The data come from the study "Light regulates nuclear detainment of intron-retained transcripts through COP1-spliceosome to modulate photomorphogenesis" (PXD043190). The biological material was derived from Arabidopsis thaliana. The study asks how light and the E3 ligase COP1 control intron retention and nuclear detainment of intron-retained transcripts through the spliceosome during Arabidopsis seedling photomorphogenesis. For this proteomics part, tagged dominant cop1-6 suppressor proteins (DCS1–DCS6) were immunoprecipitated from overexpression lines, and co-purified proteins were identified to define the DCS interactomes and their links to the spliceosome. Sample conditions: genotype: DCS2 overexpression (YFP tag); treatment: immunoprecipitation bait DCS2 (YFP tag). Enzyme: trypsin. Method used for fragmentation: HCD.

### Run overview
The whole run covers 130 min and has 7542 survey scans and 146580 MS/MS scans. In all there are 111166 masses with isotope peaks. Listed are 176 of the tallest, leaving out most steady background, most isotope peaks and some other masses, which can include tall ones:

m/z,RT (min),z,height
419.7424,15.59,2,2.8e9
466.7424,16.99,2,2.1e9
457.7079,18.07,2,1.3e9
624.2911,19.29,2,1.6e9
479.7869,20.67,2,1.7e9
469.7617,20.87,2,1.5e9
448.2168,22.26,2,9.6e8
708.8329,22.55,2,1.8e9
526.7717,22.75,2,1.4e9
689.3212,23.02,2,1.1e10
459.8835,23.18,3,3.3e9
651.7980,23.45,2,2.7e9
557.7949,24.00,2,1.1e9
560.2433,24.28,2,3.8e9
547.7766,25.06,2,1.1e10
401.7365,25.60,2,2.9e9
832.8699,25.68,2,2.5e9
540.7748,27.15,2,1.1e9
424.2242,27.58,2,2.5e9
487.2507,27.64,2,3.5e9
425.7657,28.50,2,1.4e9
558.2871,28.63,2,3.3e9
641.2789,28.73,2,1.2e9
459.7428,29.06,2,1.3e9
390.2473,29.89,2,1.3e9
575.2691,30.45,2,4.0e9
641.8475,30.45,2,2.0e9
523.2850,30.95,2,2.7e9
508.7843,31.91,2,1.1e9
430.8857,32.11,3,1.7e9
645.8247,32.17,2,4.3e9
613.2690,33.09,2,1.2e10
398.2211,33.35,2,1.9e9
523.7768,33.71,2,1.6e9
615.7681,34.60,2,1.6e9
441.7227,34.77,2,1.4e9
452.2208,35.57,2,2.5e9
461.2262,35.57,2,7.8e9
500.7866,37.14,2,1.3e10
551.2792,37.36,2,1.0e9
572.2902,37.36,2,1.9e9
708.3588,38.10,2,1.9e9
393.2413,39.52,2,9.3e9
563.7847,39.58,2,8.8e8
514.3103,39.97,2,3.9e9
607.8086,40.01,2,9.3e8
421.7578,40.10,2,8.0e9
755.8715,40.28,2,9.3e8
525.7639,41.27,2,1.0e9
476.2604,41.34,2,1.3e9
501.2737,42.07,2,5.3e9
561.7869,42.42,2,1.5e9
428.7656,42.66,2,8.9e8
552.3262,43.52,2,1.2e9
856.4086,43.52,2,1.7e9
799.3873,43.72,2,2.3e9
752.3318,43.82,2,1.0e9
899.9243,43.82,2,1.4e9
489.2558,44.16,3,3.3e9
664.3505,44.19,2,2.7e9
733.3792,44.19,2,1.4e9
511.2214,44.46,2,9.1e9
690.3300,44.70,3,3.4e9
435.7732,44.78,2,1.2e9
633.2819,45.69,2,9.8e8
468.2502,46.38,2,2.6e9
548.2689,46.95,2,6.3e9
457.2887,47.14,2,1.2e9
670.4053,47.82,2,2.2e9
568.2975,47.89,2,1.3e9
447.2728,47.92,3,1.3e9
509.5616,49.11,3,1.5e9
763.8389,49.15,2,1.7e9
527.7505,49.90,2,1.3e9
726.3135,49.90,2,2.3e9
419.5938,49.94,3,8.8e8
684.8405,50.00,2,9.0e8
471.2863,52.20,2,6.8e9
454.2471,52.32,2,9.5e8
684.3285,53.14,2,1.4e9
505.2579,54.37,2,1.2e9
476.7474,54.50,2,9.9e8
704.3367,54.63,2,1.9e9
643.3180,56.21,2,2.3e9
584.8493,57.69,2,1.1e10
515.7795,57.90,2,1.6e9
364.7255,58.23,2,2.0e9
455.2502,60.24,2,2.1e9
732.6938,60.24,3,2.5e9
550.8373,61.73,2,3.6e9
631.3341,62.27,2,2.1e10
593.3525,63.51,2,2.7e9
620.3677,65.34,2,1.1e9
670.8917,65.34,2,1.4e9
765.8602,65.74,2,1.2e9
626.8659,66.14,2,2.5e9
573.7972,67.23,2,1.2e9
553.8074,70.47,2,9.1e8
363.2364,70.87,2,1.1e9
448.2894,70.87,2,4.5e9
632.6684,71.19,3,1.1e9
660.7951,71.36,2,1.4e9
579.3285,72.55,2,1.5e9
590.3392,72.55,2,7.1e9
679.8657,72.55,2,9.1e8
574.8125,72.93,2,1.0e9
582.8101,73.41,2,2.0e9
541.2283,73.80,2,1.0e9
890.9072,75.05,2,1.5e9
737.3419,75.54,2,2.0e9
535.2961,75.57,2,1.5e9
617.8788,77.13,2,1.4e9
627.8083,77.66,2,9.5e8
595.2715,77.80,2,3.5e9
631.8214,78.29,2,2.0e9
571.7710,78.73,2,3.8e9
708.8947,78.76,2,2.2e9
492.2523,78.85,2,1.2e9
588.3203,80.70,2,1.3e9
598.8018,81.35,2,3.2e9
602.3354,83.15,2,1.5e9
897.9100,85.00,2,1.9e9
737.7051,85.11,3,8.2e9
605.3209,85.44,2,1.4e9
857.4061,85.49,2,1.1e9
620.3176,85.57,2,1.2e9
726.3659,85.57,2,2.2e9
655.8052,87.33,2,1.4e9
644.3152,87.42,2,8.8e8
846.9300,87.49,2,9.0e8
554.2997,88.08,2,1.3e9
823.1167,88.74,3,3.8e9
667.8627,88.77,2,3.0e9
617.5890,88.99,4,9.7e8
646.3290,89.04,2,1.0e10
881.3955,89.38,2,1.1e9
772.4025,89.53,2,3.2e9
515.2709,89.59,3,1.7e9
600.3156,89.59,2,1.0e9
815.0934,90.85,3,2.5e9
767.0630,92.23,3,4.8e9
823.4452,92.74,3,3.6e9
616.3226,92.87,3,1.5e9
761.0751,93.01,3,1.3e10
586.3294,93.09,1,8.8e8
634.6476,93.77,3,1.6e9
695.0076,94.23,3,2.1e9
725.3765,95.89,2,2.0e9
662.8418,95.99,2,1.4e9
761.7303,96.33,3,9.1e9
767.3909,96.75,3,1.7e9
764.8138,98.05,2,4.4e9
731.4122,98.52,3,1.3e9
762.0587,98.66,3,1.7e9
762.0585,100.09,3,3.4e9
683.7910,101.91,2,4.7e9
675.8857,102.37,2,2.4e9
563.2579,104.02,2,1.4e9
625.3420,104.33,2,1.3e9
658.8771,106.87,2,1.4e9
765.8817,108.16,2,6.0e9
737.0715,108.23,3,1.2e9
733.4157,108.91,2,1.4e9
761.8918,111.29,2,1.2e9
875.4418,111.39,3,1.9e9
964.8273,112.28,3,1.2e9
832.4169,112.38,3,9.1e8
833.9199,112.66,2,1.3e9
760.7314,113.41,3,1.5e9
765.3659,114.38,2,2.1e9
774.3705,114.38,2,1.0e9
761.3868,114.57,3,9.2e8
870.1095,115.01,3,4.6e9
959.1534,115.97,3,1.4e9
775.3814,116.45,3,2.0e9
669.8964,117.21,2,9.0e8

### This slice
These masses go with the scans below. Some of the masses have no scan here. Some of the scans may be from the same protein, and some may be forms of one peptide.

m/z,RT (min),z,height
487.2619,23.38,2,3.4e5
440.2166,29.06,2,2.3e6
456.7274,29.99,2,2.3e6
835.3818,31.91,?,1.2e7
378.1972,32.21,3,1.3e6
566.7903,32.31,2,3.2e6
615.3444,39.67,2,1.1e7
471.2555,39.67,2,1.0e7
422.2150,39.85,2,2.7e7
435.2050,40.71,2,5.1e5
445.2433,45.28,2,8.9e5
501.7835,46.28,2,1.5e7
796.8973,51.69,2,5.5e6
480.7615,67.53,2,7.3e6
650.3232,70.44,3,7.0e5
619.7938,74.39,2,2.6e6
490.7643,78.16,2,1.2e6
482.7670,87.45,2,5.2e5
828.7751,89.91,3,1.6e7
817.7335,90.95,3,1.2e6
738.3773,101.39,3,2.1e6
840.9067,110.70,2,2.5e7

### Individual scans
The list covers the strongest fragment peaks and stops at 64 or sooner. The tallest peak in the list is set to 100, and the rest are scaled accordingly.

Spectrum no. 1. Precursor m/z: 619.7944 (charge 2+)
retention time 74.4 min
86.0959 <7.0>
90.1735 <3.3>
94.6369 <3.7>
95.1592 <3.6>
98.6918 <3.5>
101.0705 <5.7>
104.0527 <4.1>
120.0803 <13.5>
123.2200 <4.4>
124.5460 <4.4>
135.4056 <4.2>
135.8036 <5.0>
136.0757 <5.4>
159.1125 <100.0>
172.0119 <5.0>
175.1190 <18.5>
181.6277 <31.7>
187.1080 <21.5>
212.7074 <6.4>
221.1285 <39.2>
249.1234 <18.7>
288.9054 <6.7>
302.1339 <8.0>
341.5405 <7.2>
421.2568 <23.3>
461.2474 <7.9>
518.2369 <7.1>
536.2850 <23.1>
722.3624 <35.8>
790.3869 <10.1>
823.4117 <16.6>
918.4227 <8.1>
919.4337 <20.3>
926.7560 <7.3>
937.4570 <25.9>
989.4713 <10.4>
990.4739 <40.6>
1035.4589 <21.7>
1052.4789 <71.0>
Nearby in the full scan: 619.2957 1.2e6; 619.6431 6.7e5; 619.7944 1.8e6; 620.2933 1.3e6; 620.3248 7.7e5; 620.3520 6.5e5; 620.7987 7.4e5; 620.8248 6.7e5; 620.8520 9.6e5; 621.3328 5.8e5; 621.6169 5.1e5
ID: SVDNTWDFVR (high)
Peak assignments: {"imm F": 120.08, "a2": 159.11, "y1": 175.12, "b2": 187.11, "b3": 302.13, "y3": 421.26, "y8-NH3++": 518.24, "y4": 536.29, "y5": 722.36, "y6": 823.41, "y7-H2O": 919.43, "y7": 937.46, "y8-NH3": 1035.46, "y8": 1052.48}

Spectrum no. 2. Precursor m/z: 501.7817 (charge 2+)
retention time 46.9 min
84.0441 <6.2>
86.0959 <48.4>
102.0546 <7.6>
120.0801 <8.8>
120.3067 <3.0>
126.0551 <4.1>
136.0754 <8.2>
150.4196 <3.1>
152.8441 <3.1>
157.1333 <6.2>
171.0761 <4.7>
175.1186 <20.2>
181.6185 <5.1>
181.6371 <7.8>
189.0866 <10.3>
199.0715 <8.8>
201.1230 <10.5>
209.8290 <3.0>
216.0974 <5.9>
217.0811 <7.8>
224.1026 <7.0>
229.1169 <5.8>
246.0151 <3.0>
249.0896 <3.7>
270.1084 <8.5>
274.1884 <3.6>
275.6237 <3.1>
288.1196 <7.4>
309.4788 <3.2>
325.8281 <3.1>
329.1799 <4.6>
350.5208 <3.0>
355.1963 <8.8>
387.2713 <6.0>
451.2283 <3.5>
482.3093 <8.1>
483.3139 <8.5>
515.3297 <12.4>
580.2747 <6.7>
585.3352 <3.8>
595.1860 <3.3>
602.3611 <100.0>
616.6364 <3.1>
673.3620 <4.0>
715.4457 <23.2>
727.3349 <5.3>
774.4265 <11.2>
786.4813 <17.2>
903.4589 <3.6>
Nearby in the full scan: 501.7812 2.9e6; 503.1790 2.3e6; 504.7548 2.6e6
ID: ESAISQIVR (high)
Peak assignments: {"imm E-H2O": 84.04, "imm L/I": 86.10, "a1": 102.05, "y1": 175.12, "a2": 189.09, "b2-H2O": 199.07, "int. IS": 201.12, "int. SQ": 216.10, "b2": 217.08, "b3-H2O": 270.11, "y2": 274.19, "b3": 288.12, "int. ISQ": 329.18, "y3": 387.27, "y4": 515.33, "y5-NH3": 585.34, "y5": 602.36, "y6": 715.45, "y7": 786.48}

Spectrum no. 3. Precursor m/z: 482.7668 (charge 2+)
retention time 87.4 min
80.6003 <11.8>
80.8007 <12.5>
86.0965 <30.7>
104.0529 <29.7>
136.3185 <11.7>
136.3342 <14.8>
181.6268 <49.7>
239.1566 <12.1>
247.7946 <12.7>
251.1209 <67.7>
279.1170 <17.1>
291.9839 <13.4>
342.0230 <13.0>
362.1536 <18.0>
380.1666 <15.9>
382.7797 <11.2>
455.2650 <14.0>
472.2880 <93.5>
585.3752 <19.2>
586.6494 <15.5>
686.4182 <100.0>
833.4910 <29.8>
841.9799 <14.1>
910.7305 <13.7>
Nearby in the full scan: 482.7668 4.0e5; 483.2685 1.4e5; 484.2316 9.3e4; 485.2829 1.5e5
ID: MFTIPSLR (high)
Peak assignments: {"imm L/I": 86.10, "imm M": 104.05, "a2": 251.12, "b2": 279.12, "b3-H2O": 362.15, "b3": 380.17, "y4-NH3": 455.27, "y4": 472.29, "y5": 585.38, "y6": 686.42, "y7": 833.49}

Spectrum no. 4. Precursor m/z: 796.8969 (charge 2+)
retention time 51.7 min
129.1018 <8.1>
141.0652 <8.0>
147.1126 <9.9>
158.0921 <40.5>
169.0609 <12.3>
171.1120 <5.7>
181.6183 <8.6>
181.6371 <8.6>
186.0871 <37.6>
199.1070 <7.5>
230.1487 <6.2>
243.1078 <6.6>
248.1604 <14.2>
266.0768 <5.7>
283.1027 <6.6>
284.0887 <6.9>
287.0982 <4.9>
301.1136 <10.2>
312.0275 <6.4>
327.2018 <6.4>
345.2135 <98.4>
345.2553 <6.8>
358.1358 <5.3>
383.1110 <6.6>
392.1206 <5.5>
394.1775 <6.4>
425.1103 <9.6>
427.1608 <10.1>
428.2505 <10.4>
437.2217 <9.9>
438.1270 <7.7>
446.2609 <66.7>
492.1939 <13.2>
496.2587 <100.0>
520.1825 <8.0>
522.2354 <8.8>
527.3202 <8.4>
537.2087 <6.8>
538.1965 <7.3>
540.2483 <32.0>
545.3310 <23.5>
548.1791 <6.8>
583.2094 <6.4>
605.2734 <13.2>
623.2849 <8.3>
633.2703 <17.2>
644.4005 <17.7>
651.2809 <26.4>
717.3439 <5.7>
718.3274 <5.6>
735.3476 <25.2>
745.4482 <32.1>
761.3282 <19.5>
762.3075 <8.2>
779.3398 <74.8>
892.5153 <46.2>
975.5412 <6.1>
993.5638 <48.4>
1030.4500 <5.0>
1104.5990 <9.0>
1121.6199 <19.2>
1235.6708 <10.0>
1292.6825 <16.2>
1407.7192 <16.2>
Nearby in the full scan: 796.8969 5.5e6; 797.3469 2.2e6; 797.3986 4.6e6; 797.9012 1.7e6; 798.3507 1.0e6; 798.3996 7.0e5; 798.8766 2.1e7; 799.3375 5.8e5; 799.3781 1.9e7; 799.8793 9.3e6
ID: NADGNQTFTVVTPTK (high)
Peak assignments: {"y1-H2O": 129.10, "y1": 147.11, "a2": 158.09, "b2-NH3": 169.06, "int. TP-CO": 171.11, "b2": 186.09, "int. TP": 199.11, "y2-H2O": 230.15, "int. NQ": 243.11, "y2": 248.16, "b3-H2O": 283.10, "b3-NH3": 284.09, "int. DGN": 287.10, "b3": 301.11, "y3-H2O": 327.20, "y3": 345.21, "b4": 358.14, "y4-H2O": 428.25, "y4": 446.26, "y5-H2O": 527.32, "y5": 545.33, "b6-NH3": 583.21, "y6": 644.40, "y7": 745.45, "y8": 892.52, "y9-H2O": 975.54, "y9": 993.56, "b10-H2O": 1030.45, "y10-NH3": 1104.60, "y10": 1121.62, "y11": 1235.67, "y12": 1292.68, "y13": 1407.72}

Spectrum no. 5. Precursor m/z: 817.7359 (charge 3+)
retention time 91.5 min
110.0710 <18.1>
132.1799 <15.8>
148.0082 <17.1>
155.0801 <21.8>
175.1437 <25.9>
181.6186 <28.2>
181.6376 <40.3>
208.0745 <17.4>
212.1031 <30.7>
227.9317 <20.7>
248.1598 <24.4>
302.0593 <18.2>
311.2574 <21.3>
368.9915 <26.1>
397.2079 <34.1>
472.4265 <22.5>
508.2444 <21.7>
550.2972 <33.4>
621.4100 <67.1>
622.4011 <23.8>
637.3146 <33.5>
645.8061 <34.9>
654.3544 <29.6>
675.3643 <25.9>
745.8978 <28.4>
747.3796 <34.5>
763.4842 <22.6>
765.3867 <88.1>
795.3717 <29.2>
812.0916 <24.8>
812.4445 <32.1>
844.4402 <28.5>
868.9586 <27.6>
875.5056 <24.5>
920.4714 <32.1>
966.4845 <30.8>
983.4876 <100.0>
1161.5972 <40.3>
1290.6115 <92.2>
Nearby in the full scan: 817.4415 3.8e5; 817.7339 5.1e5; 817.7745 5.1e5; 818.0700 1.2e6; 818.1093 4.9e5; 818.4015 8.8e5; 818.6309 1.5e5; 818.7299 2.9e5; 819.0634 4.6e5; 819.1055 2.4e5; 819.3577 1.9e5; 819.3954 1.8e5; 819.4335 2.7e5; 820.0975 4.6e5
ID: HGLEISQPGLEPNNGLTWEMTK (fairly high)
Peak assignments: {"imm H": 110.07, "y2": 248.16, "int. PGLE": 397.21, "y4": 508.24, "b5": 550.30, "y11++": 645.81, "b7-H2O": 747.38, "b7": 765.39, "y6": 795.37, "b8-H2O": 844.44, "b11": 1161.60, "y11": 1290.61}

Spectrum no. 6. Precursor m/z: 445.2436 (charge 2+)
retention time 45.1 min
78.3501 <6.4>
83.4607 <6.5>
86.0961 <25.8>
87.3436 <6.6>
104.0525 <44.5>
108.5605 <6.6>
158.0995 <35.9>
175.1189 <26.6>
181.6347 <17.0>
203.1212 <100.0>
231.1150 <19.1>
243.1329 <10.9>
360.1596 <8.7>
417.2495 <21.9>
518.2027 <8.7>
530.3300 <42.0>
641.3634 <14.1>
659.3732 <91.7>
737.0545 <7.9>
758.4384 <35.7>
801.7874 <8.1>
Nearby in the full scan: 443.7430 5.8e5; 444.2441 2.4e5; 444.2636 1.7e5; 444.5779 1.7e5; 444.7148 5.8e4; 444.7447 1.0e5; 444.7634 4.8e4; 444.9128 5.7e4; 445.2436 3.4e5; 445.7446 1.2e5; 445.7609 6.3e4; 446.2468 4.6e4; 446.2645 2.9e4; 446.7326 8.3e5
ID: MVEELLR (fairly high)
Peak assignments: {"imm L/I": 86.10, "imm M": 104.05, "y1": 175.12, "a2": 203.12, "b2": 231.12, "int. EL": 243.13, "b3": 360.16, "y4": 530.33, "y5-H2O": 641.36, "y5": 659.37, "y6": 758.44}

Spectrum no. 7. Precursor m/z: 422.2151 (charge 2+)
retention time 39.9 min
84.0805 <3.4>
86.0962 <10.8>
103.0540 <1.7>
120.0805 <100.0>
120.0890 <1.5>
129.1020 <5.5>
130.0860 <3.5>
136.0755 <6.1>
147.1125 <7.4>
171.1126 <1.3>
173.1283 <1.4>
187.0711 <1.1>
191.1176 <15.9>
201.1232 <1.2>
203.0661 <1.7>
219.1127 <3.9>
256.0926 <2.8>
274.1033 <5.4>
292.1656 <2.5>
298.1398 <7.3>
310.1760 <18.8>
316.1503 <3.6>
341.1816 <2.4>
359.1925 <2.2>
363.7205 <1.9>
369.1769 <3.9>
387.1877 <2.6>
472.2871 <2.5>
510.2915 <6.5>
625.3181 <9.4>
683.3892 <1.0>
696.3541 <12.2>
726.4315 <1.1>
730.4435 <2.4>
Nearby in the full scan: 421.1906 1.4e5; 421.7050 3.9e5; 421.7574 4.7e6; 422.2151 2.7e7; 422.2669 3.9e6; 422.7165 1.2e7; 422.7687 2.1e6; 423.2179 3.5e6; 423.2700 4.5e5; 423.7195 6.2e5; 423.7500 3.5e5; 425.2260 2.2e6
ID: FADYSLK (fairly high)
Peak assignments: {"imm K-NH3": 84.08, "imm L/I": 86.10, "imm F": 120.08, "y1-H2O": 129.10, "y1-NH3": 130.09, "imm Y": 136.08, "y1": 147.11, "int. SL-CO": 173.13, "int. AD": 187.07, "a2": 191.12, "int. SL": 201.12, "b2": 219.11, "y4": 510.29, "y5": 625.32, "y6": 696.35}

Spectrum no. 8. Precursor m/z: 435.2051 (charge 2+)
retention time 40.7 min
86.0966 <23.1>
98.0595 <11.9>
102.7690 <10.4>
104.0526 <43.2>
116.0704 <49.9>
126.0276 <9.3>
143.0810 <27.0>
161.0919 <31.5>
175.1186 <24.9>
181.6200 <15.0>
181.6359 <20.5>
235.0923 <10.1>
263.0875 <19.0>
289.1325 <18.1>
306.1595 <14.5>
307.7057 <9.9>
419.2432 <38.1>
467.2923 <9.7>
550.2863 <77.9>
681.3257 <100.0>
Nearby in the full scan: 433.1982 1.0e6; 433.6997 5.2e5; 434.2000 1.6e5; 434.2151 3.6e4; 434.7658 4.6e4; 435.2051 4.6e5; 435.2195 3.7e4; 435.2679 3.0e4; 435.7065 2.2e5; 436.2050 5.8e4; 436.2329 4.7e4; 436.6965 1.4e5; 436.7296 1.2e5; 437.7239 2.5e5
ID: STMMIMR (high)
Peak assignments: {"imm L/I": 86.10, "imm M": 104.05, "a2": 161.09, "y1": 175.12, "int. MM-CO": 235.09, "int. MM": 263.09, "y2-NH3": 289.13, "y2": 306.16, "y3": 419.24, "y4": 550.29, "y5": 681.33}

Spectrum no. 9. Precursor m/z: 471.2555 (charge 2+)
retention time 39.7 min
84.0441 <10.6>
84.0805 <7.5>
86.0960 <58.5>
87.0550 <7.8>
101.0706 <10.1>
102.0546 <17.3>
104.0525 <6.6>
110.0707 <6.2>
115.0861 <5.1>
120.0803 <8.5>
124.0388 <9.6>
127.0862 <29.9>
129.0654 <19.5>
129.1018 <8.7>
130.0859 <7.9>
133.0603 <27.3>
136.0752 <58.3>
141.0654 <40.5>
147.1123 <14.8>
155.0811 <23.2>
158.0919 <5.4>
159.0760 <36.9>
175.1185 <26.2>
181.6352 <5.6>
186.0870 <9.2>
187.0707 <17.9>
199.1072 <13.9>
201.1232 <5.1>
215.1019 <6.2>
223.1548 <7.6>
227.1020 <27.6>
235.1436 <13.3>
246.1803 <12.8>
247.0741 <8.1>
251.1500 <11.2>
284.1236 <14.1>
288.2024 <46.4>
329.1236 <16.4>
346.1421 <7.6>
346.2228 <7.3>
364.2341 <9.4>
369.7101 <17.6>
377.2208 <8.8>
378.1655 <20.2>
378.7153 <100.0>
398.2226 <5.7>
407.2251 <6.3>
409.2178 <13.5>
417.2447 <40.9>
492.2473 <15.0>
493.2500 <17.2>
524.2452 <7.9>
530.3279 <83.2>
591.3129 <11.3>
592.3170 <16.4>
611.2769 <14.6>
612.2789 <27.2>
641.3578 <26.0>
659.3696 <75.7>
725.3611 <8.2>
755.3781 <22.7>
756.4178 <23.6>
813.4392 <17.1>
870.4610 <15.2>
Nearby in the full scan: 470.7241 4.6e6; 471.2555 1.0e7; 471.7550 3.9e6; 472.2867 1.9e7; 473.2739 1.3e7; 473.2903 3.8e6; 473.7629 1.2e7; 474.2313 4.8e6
ID: AGGPEIEIR (high)
Peak assignments: {"imm E-H2O": 84.04, "imm L/I": 86.10, "a2": 101.07, "imm E": 102.05, "int. GP-CO": 127.09, "b2": 129.07, "int. GP": 155.08, "a3": 158.09, "y1": 175.12, "b3": 186.09, "int. PE-CO": 199.11, "int. PE": 227.10, "int. GPE": 284.12, "y2": 288.20, "y6-H2O++": 369.71, "y6++": 378.72, "y7-H2O++": 398.22, "y7++": 407.23, "y3": 417.24, "y4": 530.33, "y5-H2O": 641.36, "y5": 659.37, "y6": 756.42, "y7": 813.44, "y8": 870.46}

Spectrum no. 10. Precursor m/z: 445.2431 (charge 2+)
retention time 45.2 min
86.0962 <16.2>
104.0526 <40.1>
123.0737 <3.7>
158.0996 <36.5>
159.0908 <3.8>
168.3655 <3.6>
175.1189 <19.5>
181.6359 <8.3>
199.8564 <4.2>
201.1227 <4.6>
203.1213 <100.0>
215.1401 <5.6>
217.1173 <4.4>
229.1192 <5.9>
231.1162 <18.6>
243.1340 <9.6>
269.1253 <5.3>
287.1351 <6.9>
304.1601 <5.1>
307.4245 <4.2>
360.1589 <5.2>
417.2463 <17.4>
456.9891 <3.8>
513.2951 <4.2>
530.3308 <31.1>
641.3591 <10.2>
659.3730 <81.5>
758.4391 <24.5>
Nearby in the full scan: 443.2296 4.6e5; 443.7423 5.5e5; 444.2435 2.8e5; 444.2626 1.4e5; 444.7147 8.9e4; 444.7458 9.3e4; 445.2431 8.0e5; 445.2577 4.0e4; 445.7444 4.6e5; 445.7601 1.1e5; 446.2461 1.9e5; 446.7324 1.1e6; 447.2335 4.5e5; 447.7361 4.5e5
The same precursor as scan 6 and at about the same time. Shared peaks include scan 6's b2, b3, y1, y4, y5 and y6.
ID: MVEELLR (fairly high)
Peak assignments: {"imm L/I": 86.10, "imm M": 104.05, "y1": 175.12, "int. VE-CO": 201.12, "a2": 203.12, "int. EL-CO": 215.14, "int. VE": 229.12, "b2": 231.12, "int. EL": 243.13, "b3": 360.16, "y4": 530.33, "y5-H2O": 641.36, "y5": 659.37, "y6": 758.44}

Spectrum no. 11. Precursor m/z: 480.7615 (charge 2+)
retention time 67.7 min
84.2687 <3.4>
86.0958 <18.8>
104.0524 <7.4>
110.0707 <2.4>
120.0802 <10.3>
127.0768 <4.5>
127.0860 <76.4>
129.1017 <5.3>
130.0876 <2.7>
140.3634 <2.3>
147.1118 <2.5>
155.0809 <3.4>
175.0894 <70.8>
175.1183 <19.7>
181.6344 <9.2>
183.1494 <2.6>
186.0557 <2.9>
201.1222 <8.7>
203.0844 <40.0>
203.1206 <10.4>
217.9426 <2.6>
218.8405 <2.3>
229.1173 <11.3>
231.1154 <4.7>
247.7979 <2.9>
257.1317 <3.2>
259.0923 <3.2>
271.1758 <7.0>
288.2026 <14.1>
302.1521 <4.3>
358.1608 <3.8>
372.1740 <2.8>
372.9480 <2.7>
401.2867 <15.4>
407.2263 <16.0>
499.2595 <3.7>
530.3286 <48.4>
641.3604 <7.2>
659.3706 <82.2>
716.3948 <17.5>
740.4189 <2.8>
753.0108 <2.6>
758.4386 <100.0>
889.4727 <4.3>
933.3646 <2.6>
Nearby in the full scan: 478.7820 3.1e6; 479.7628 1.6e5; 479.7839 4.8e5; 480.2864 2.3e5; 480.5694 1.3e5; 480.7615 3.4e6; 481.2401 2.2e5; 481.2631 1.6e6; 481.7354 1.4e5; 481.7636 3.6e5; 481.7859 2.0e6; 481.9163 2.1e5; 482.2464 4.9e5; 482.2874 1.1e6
Relative to scan 6, the neutral mass is about 71.04 Da heavier. Shared peaks include that scan's y1, y4, y5 and y6. Moved by the same mass: scan 6's b2 to 302.15 (b3 here).
ID: AMVEELLR (high)
Peak assignments: {"imm L/I": 86.10, "imm M": 104.05, "a2": 175.09, "y1": 175.12, "int. VE-CO": 201.12, "b2": 203.08, "int. MV-CO": 203.12, "int. VE": 229.12, "int. MV": 231.12, "int. EE": 259.09, "y2-NH3": 271.18, "y2": 288.20, "b3": 302.15, "int. VEE": 358.16, "int. EEL": 372.17, "y3": 401.29, "y4": 530.33, "y5-H2O": 641.36, "y5": 659.37, "y6": 758.44, "y7": 889.47}

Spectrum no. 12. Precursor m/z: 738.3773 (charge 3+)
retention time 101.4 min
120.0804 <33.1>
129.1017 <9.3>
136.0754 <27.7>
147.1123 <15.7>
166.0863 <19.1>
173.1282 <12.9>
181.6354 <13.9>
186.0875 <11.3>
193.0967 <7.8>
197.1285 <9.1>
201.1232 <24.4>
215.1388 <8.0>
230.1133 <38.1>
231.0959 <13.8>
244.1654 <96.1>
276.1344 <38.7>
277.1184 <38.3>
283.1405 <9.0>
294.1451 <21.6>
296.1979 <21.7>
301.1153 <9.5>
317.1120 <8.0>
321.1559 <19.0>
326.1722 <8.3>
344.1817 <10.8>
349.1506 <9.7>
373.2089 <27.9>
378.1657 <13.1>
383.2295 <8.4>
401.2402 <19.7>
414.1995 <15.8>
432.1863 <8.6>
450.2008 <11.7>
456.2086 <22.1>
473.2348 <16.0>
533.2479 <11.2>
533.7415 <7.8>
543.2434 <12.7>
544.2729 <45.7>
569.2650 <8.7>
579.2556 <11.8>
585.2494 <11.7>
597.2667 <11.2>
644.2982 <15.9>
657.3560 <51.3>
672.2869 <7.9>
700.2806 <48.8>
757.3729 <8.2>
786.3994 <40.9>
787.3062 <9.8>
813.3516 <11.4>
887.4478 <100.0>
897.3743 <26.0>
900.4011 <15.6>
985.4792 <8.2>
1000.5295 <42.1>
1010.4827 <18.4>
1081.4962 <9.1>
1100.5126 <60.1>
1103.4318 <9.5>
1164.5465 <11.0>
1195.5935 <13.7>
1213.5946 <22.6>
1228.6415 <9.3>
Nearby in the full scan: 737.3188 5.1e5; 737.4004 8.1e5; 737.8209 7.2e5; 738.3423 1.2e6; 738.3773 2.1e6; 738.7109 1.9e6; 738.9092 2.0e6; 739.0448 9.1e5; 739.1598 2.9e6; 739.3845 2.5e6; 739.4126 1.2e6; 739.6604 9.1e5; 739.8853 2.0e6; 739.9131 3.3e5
ID: VTLSPTEQEDIITELANDPK (high)
Peak assignments: {"y1-H2O": 129.10, "y1": 147.11, "a2": 173.13, "int. AN": 186.09, "int. TL-H2O": 197.13, "b2": 201.12, "int. TL": 215.14, "int. TE": 231.10, "y2": 244.17, "b3-H2O": 296.20, "int. AND": 301.12, "int. ITE-H2O": 326.17, "int. ITE": 344.18, "b4-H2O": 383.23, "b4": 401.24, "int. LAND": 414.20, "y4-NH3": 456.21, "y4": 473.23, "y5": 544.27, "int. PTEQE": 585.25, "y6": 657.36, "int. PTEQED": 700.28, "y7": 786.40, "y8": 887.45, "b9": 985.48, "y9": 1000.53, "b10": 1100.51, "b11-H2O": 1195.59, "b11": 1213.59, "y11": 1228.64}

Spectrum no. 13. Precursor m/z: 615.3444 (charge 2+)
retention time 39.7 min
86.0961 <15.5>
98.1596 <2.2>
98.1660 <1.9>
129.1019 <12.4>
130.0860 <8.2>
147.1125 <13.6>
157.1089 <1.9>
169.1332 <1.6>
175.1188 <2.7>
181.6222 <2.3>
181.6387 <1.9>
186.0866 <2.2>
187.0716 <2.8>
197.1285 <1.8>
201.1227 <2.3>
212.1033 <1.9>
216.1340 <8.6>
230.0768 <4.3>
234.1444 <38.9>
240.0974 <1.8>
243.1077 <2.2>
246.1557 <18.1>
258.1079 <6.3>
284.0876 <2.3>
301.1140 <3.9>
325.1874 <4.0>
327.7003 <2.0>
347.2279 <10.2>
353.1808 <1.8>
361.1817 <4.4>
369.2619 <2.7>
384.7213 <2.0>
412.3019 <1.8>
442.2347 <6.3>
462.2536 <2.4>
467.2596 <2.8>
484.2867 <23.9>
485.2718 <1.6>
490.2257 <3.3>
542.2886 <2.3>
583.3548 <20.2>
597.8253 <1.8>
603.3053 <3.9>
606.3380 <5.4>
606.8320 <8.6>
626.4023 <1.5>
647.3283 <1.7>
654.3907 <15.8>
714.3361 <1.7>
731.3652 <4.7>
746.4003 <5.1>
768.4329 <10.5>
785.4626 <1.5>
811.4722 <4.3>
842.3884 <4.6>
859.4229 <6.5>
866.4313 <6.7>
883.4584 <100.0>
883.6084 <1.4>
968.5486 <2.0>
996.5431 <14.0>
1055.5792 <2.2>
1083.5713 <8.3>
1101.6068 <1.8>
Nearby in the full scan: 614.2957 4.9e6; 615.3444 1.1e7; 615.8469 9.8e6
ID: RVIDVANDISK (high)
Peak assignments: {"imm L/I": 86.10, "y1-H2O": 129.10, "y1-NH3": 130.09, "y1": 147.11, "int. AN": 186.09, "int. IS": 201.12, "y2-H2O": 216.13, "int. ND": 230.08, "y2": 234.14, "int. AND": 301.11, "b6++": 327.70, "y3": 347.23, "b3": 369.26, "b7++": 384.72, "b8++": 442.23, "y4": 462.25, "b4-NH3": 467.26, "b4": 484.29, "b10++": 542.29, "b5": 583.35, "precursor-H2O++": 606.34, "precursor-NH3++": 606.83, "y6": 647.33, "b6": 654.39, "y7": 746.40, "b7": 768.43, "b8-NH3": 866.43, "b8": 883.46, "a9": 968.55, "b9": 996.54, "y10-H2O": 1055.58, "b10": 1083.57}

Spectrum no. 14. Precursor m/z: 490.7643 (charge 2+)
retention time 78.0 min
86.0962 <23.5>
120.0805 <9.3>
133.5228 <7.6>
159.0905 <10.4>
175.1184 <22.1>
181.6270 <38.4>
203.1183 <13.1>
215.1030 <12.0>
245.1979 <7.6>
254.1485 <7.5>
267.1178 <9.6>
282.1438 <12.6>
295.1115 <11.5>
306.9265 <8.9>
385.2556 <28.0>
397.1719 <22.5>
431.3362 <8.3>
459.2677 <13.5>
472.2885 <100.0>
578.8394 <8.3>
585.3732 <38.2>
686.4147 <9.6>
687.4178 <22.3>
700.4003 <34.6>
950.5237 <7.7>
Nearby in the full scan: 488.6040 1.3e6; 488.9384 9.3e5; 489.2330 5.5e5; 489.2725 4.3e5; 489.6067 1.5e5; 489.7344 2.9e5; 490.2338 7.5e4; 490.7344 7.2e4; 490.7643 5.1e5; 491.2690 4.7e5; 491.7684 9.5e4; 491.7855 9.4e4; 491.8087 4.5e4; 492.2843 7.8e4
Against scan 3, this peptide measures about 16.00 Da heavier. Shared peaks include that scan's y4, y5 and y6. Shifted by that mass: that scan's b2 to 295.11.
ID: M[+15.9949]FTIPSLR (high)
Peak assignments: {"imm L/I": 86.10, "imm F": 120.08, "y1": 175.12, "a2": 267.12, "b2": 295.11, "y4": 472.29, "y5": 585.37, "y6": 686.41}

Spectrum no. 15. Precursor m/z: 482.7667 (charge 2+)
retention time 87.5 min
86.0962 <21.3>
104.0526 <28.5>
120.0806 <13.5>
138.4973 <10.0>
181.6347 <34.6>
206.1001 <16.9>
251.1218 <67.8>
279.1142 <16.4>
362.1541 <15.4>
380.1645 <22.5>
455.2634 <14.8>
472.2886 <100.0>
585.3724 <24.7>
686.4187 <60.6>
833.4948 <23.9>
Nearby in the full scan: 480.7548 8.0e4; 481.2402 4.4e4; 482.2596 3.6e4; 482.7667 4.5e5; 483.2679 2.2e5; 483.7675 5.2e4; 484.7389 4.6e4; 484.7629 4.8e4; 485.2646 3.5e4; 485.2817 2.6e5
Same precursor as scan 3 and at about the same time. Recurring here: that scan's b2, b3, y4, y5, y6 and y7.
ID: MFTIPSLR (high)
Peak assignments: {"imm L/I": 86.10, "imm M": 104.05, "imm F": 120.08, "a2": 251.12, "b2": 279.11, "b3-H2O": 362.15, "b3": 380.16, "y4-NH3": 455.26, "y4": 472.29, "y5": 585.37, "y6": 686.42, "y7": 833.49}

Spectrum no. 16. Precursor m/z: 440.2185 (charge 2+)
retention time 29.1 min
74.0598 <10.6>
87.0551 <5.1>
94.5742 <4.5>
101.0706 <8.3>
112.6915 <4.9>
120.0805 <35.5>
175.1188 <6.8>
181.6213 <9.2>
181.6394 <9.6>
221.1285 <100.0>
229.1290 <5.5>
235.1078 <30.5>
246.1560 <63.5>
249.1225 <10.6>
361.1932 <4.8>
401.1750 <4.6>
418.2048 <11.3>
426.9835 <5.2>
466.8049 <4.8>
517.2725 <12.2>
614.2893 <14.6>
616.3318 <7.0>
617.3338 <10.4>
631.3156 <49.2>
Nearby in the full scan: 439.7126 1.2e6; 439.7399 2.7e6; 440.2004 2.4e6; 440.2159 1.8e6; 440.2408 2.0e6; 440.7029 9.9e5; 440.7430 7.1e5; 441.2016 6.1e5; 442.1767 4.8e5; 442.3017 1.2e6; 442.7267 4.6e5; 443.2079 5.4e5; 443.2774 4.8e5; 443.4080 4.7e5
ID: TFNVGDAR (high)
Peak assignments: {"a1": 74.06, "imm N": 87.06, "imm F": 120.08, "y1": 175.12, "a2": 221.13, "y2-NH3": 229.13, "y2": 246.16, "b2": 249.12, "y4-NH3": 401.18, "y4": 418.20, "y5": 517.27, "y6-NH3": 614.29, "y6": 631.32}

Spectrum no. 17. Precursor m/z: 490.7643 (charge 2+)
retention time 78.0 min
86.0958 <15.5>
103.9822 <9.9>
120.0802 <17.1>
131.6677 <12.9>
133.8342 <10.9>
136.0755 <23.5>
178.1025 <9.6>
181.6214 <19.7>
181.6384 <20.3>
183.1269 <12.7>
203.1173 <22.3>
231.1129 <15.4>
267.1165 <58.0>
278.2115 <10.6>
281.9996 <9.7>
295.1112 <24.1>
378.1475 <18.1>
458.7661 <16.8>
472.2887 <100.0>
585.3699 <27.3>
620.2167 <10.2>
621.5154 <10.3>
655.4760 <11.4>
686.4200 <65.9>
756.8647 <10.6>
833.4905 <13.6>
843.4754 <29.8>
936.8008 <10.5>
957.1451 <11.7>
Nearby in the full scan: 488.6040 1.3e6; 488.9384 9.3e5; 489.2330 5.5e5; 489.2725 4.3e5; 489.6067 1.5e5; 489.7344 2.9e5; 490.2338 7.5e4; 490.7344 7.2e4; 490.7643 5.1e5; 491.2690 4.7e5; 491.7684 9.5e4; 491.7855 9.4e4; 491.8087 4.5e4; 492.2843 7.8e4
The same precursor as scan 14 and at about the same time. Recurring here: scan 14's b2, y4, y5 and y6.
ID: M[+15.9949]FTIPSLR (high)
Peak assignments: {"imm L/I": 86.10, "imm F": 120.08, "b2-CH4SO": 231.11, "a2": 267.12, "b2": 295.11, "b3-H2O": 378.15, "precursor-CH4SO++": 458.77, "y4": 472.29, "y5": 585.37, "y6": 686.42, "y7": 833.49}

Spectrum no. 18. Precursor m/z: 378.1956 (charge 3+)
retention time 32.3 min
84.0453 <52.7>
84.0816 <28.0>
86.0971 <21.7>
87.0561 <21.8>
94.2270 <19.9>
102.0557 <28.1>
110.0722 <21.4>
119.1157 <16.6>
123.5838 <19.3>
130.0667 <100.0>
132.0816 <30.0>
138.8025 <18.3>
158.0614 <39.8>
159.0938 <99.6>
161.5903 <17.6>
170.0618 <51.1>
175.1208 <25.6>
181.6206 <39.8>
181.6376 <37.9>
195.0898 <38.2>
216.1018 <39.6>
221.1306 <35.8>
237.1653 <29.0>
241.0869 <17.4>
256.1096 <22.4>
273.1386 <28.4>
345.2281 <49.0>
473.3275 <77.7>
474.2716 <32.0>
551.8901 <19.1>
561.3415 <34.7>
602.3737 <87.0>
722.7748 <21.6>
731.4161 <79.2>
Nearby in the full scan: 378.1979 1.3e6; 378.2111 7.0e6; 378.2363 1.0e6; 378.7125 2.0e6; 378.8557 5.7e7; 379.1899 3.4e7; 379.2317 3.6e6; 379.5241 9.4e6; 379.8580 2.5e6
ID: TNWEEGLRK (fairly high)
Peak assignments: {"imm E-H2O": 84.05, "imm K-NH3": 84.08, "imm L/I": 86.10, "imm N": 87.06, "imm E": 102.06, "imm W": 159.09, "b2": 216.10, "y4++": 237.17, "y4": 473.33, "y5": 602.37, "y6": 731.42}

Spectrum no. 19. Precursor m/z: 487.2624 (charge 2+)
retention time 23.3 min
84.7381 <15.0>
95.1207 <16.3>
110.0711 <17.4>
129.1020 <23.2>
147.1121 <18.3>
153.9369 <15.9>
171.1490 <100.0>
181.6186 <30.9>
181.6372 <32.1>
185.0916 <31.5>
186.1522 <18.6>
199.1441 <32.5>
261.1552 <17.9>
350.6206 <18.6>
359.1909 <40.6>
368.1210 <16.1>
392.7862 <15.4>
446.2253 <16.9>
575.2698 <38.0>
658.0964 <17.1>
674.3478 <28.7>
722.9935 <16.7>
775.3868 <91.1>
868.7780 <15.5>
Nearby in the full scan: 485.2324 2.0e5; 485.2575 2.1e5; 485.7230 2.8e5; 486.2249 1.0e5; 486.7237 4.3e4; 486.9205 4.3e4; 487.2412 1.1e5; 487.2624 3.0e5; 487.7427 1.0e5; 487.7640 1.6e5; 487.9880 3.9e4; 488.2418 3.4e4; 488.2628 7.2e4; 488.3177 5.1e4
ID: VVTVESPDK (high)
Peak assignments: {"y1-H2O": 129.10, "y1": 147.11, "a2": 171.15, "int. SP": 185.09, "b2": 199.14, "y3": 359.19, "y4": 446.23, "y5": 575.27, "y6": 674.35, "y7": 775.39}

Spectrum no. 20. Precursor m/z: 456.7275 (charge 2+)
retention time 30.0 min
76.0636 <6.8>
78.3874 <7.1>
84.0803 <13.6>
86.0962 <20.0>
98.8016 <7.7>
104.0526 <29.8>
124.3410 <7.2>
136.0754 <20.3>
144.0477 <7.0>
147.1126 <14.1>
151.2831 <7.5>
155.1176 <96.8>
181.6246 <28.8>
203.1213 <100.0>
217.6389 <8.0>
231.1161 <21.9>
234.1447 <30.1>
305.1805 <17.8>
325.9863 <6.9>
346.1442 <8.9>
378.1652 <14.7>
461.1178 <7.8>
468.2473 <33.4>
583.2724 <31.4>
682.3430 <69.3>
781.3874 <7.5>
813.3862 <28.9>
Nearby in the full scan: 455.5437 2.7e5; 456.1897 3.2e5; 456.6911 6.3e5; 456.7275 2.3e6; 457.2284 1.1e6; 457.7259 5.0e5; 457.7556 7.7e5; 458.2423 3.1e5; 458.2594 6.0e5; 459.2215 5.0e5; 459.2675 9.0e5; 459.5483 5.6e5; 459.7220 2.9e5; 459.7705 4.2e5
ID: VMVDYASK (high)
Peak assignments: {"imm K-NH3": 84.08, "imm M": 104.05, "imm Y": 136.08, "y1": 147.11, "a2": 203.12, "b2": 231.12, "y2": 234.14, "y3": 305.18, "int. MVD": 346.14, "int. VDY": 378.17, "y4": 468.25, "y5": 583.27, "y6": 682.34, "y7": 813.39}

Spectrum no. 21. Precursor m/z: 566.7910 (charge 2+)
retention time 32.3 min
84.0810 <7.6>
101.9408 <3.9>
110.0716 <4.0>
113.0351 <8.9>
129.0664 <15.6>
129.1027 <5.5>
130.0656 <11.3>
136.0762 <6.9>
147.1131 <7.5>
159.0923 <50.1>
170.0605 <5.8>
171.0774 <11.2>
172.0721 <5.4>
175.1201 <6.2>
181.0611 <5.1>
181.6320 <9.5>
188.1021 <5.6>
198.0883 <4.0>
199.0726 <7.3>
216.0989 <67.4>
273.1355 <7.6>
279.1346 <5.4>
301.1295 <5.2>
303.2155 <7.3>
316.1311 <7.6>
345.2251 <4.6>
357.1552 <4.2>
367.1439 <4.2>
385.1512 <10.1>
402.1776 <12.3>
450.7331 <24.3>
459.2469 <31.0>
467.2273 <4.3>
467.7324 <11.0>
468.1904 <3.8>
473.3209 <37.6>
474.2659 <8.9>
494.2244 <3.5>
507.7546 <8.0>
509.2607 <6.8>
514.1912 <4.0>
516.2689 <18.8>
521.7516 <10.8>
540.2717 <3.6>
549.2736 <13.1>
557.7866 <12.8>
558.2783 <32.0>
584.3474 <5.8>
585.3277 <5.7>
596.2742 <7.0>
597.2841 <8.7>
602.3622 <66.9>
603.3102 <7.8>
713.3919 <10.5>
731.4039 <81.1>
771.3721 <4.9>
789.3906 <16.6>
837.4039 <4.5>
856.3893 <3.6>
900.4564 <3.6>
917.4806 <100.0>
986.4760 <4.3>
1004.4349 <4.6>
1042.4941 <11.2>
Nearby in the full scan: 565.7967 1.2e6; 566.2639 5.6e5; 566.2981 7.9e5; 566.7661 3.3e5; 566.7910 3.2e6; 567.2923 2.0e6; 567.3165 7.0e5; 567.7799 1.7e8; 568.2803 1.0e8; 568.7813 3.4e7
The same neutral mass as scan 18, at another charge and at about the same time. The peaks in common include scan 18's b2, y4, y5 and y6.
ID: TNWEEGLRK (high)
Peak assignments: {"imm K-NH3": 84.08, "y1-H2O": 129.10, "y1": 147.11, "imm W": 159.09, "a2": 188.10, "b2-H2O": 198.09, "b2-NH3": 199.07, "b2": 216.10, "int. NW-CO": 273.14, "int. NW": 301.13, "y2": 303.22, "int. WE": 316.13, "b3-NH3": 385.15, "b3": 402.18, "y7-NH3++": 450.73, "y7++": 459.25, "y4": 473.32, "y8-NH3++": 507.75, "b4-NH3": 514.19, "y8++": 516.27, "precursor-H2O++": 557.79, "precursor-NH3++": 558.28, "y5-H2O": 584.35, "y5": 602.36, "y6-H2O": 713.39, "y6": 731.40, "y7-NH3": 900.46, "y7": 917.48, "b8": 986.48}

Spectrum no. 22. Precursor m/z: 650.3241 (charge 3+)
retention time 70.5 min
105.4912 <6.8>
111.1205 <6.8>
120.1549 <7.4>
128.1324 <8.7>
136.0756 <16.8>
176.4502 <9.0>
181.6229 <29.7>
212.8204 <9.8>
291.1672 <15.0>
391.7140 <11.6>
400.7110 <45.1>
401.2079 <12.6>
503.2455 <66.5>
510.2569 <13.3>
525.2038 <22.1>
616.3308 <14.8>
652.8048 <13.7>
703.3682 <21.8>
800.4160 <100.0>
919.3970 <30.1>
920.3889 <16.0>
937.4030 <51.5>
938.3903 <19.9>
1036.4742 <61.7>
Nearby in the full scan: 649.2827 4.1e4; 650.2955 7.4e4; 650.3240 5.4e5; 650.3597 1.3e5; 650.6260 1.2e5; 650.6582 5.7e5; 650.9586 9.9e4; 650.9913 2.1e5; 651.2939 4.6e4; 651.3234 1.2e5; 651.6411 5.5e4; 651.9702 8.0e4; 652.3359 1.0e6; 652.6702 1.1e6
ID: NASDHPESVVLPSLPDGSK (fairly high)
Peak assignments: {"y3": 291.17, "y8++": 400.71, "y5": 503.25, "int. PSLPD": 510.26, "b5": 525.20, "y6": 616.33, "y7": 703.37, "y8": 800.42, "b9-H2O": 919.40, "b9": 937.40, "b10": 1036.47}

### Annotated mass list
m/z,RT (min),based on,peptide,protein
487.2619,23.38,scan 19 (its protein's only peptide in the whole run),VVTVESPDK,FTSH9 (rests on one peptide)
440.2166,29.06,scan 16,TFNVGDAR,DGR1
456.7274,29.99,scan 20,VMVDYASK,DGR1
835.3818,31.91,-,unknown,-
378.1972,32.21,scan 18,TNWEEGLRK,RHM3
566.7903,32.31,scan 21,TNWEEGLRK,RHM3
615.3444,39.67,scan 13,RVIDVANDISK,RHM3
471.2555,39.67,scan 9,AGGPEIEIR,DGR1
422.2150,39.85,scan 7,FADYSLK,NOT11
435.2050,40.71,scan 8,STMMIMR,NOT11
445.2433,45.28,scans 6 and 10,MVEELLR,RHM3 (or a close relative)
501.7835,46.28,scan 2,ESAISQIVR,DGR1
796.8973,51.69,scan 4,NADGNQTFTVVTPTK,RHM3
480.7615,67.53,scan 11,AMVEELLR,RHM3 (or a close relative)
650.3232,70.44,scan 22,NASDHPESVVLPSLPDGSK,ISA2
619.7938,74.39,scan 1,SVDNTWDFVR,ISA2
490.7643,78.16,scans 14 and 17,M[+15.9949]FTIPSLR,RPH1
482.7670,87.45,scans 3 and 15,MFTIPSLR,RPH1
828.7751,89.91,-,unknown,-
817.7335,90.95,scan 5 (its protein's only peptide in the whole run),HGLEISQPGLEPNNGLTWEMTK,T6D22.12 (Q9LN04) (rests on one peptide)
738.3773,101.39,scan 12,VTLSPTEQEDIITELANDPK,NOT11
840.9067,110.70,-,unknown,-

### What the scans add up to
- Scans 1 and 22: 2 peptides of Isoamylase 2, chloroplastic (ISA2, Q8L735). These scans cover residues 291-300 and 813-831 of its 882 residues.
- Scans 2, 9, 16 and 20: 4 peptides of Protein DUF642 L-GALACTONO-1,4-LACTONE-RESPONSIVE GENE 1 (DGR1, Q9SSB7). These scans cover residues 154-162, 264-272, 282-289 and 307-314 of its 370 residues.
- Scans 4, 6, 10, 11, 13, 18 and 21: 5 peptides of Trifunctional UDP-glucose 4,6-dehydratase/UDP-4-keto-6-deoxy-D-glucose 3,5-epimerase/UDP-4-keto-L-rhamnose-reductase RHM3 (RHM3, Q9LH76). These scans cover residues 257-267, 306-314, 356-370 and 516-523 of its 664 residues. 2 of the peptides could also come from a close relative.
- Scans 7, 8 and 12: 3 peptides of CCR4-NOT transcription complex subunit 11 (NOT11, B4F7N8). These scans cover residues 4-10, 165-171 and 277-296 of its 442 residues.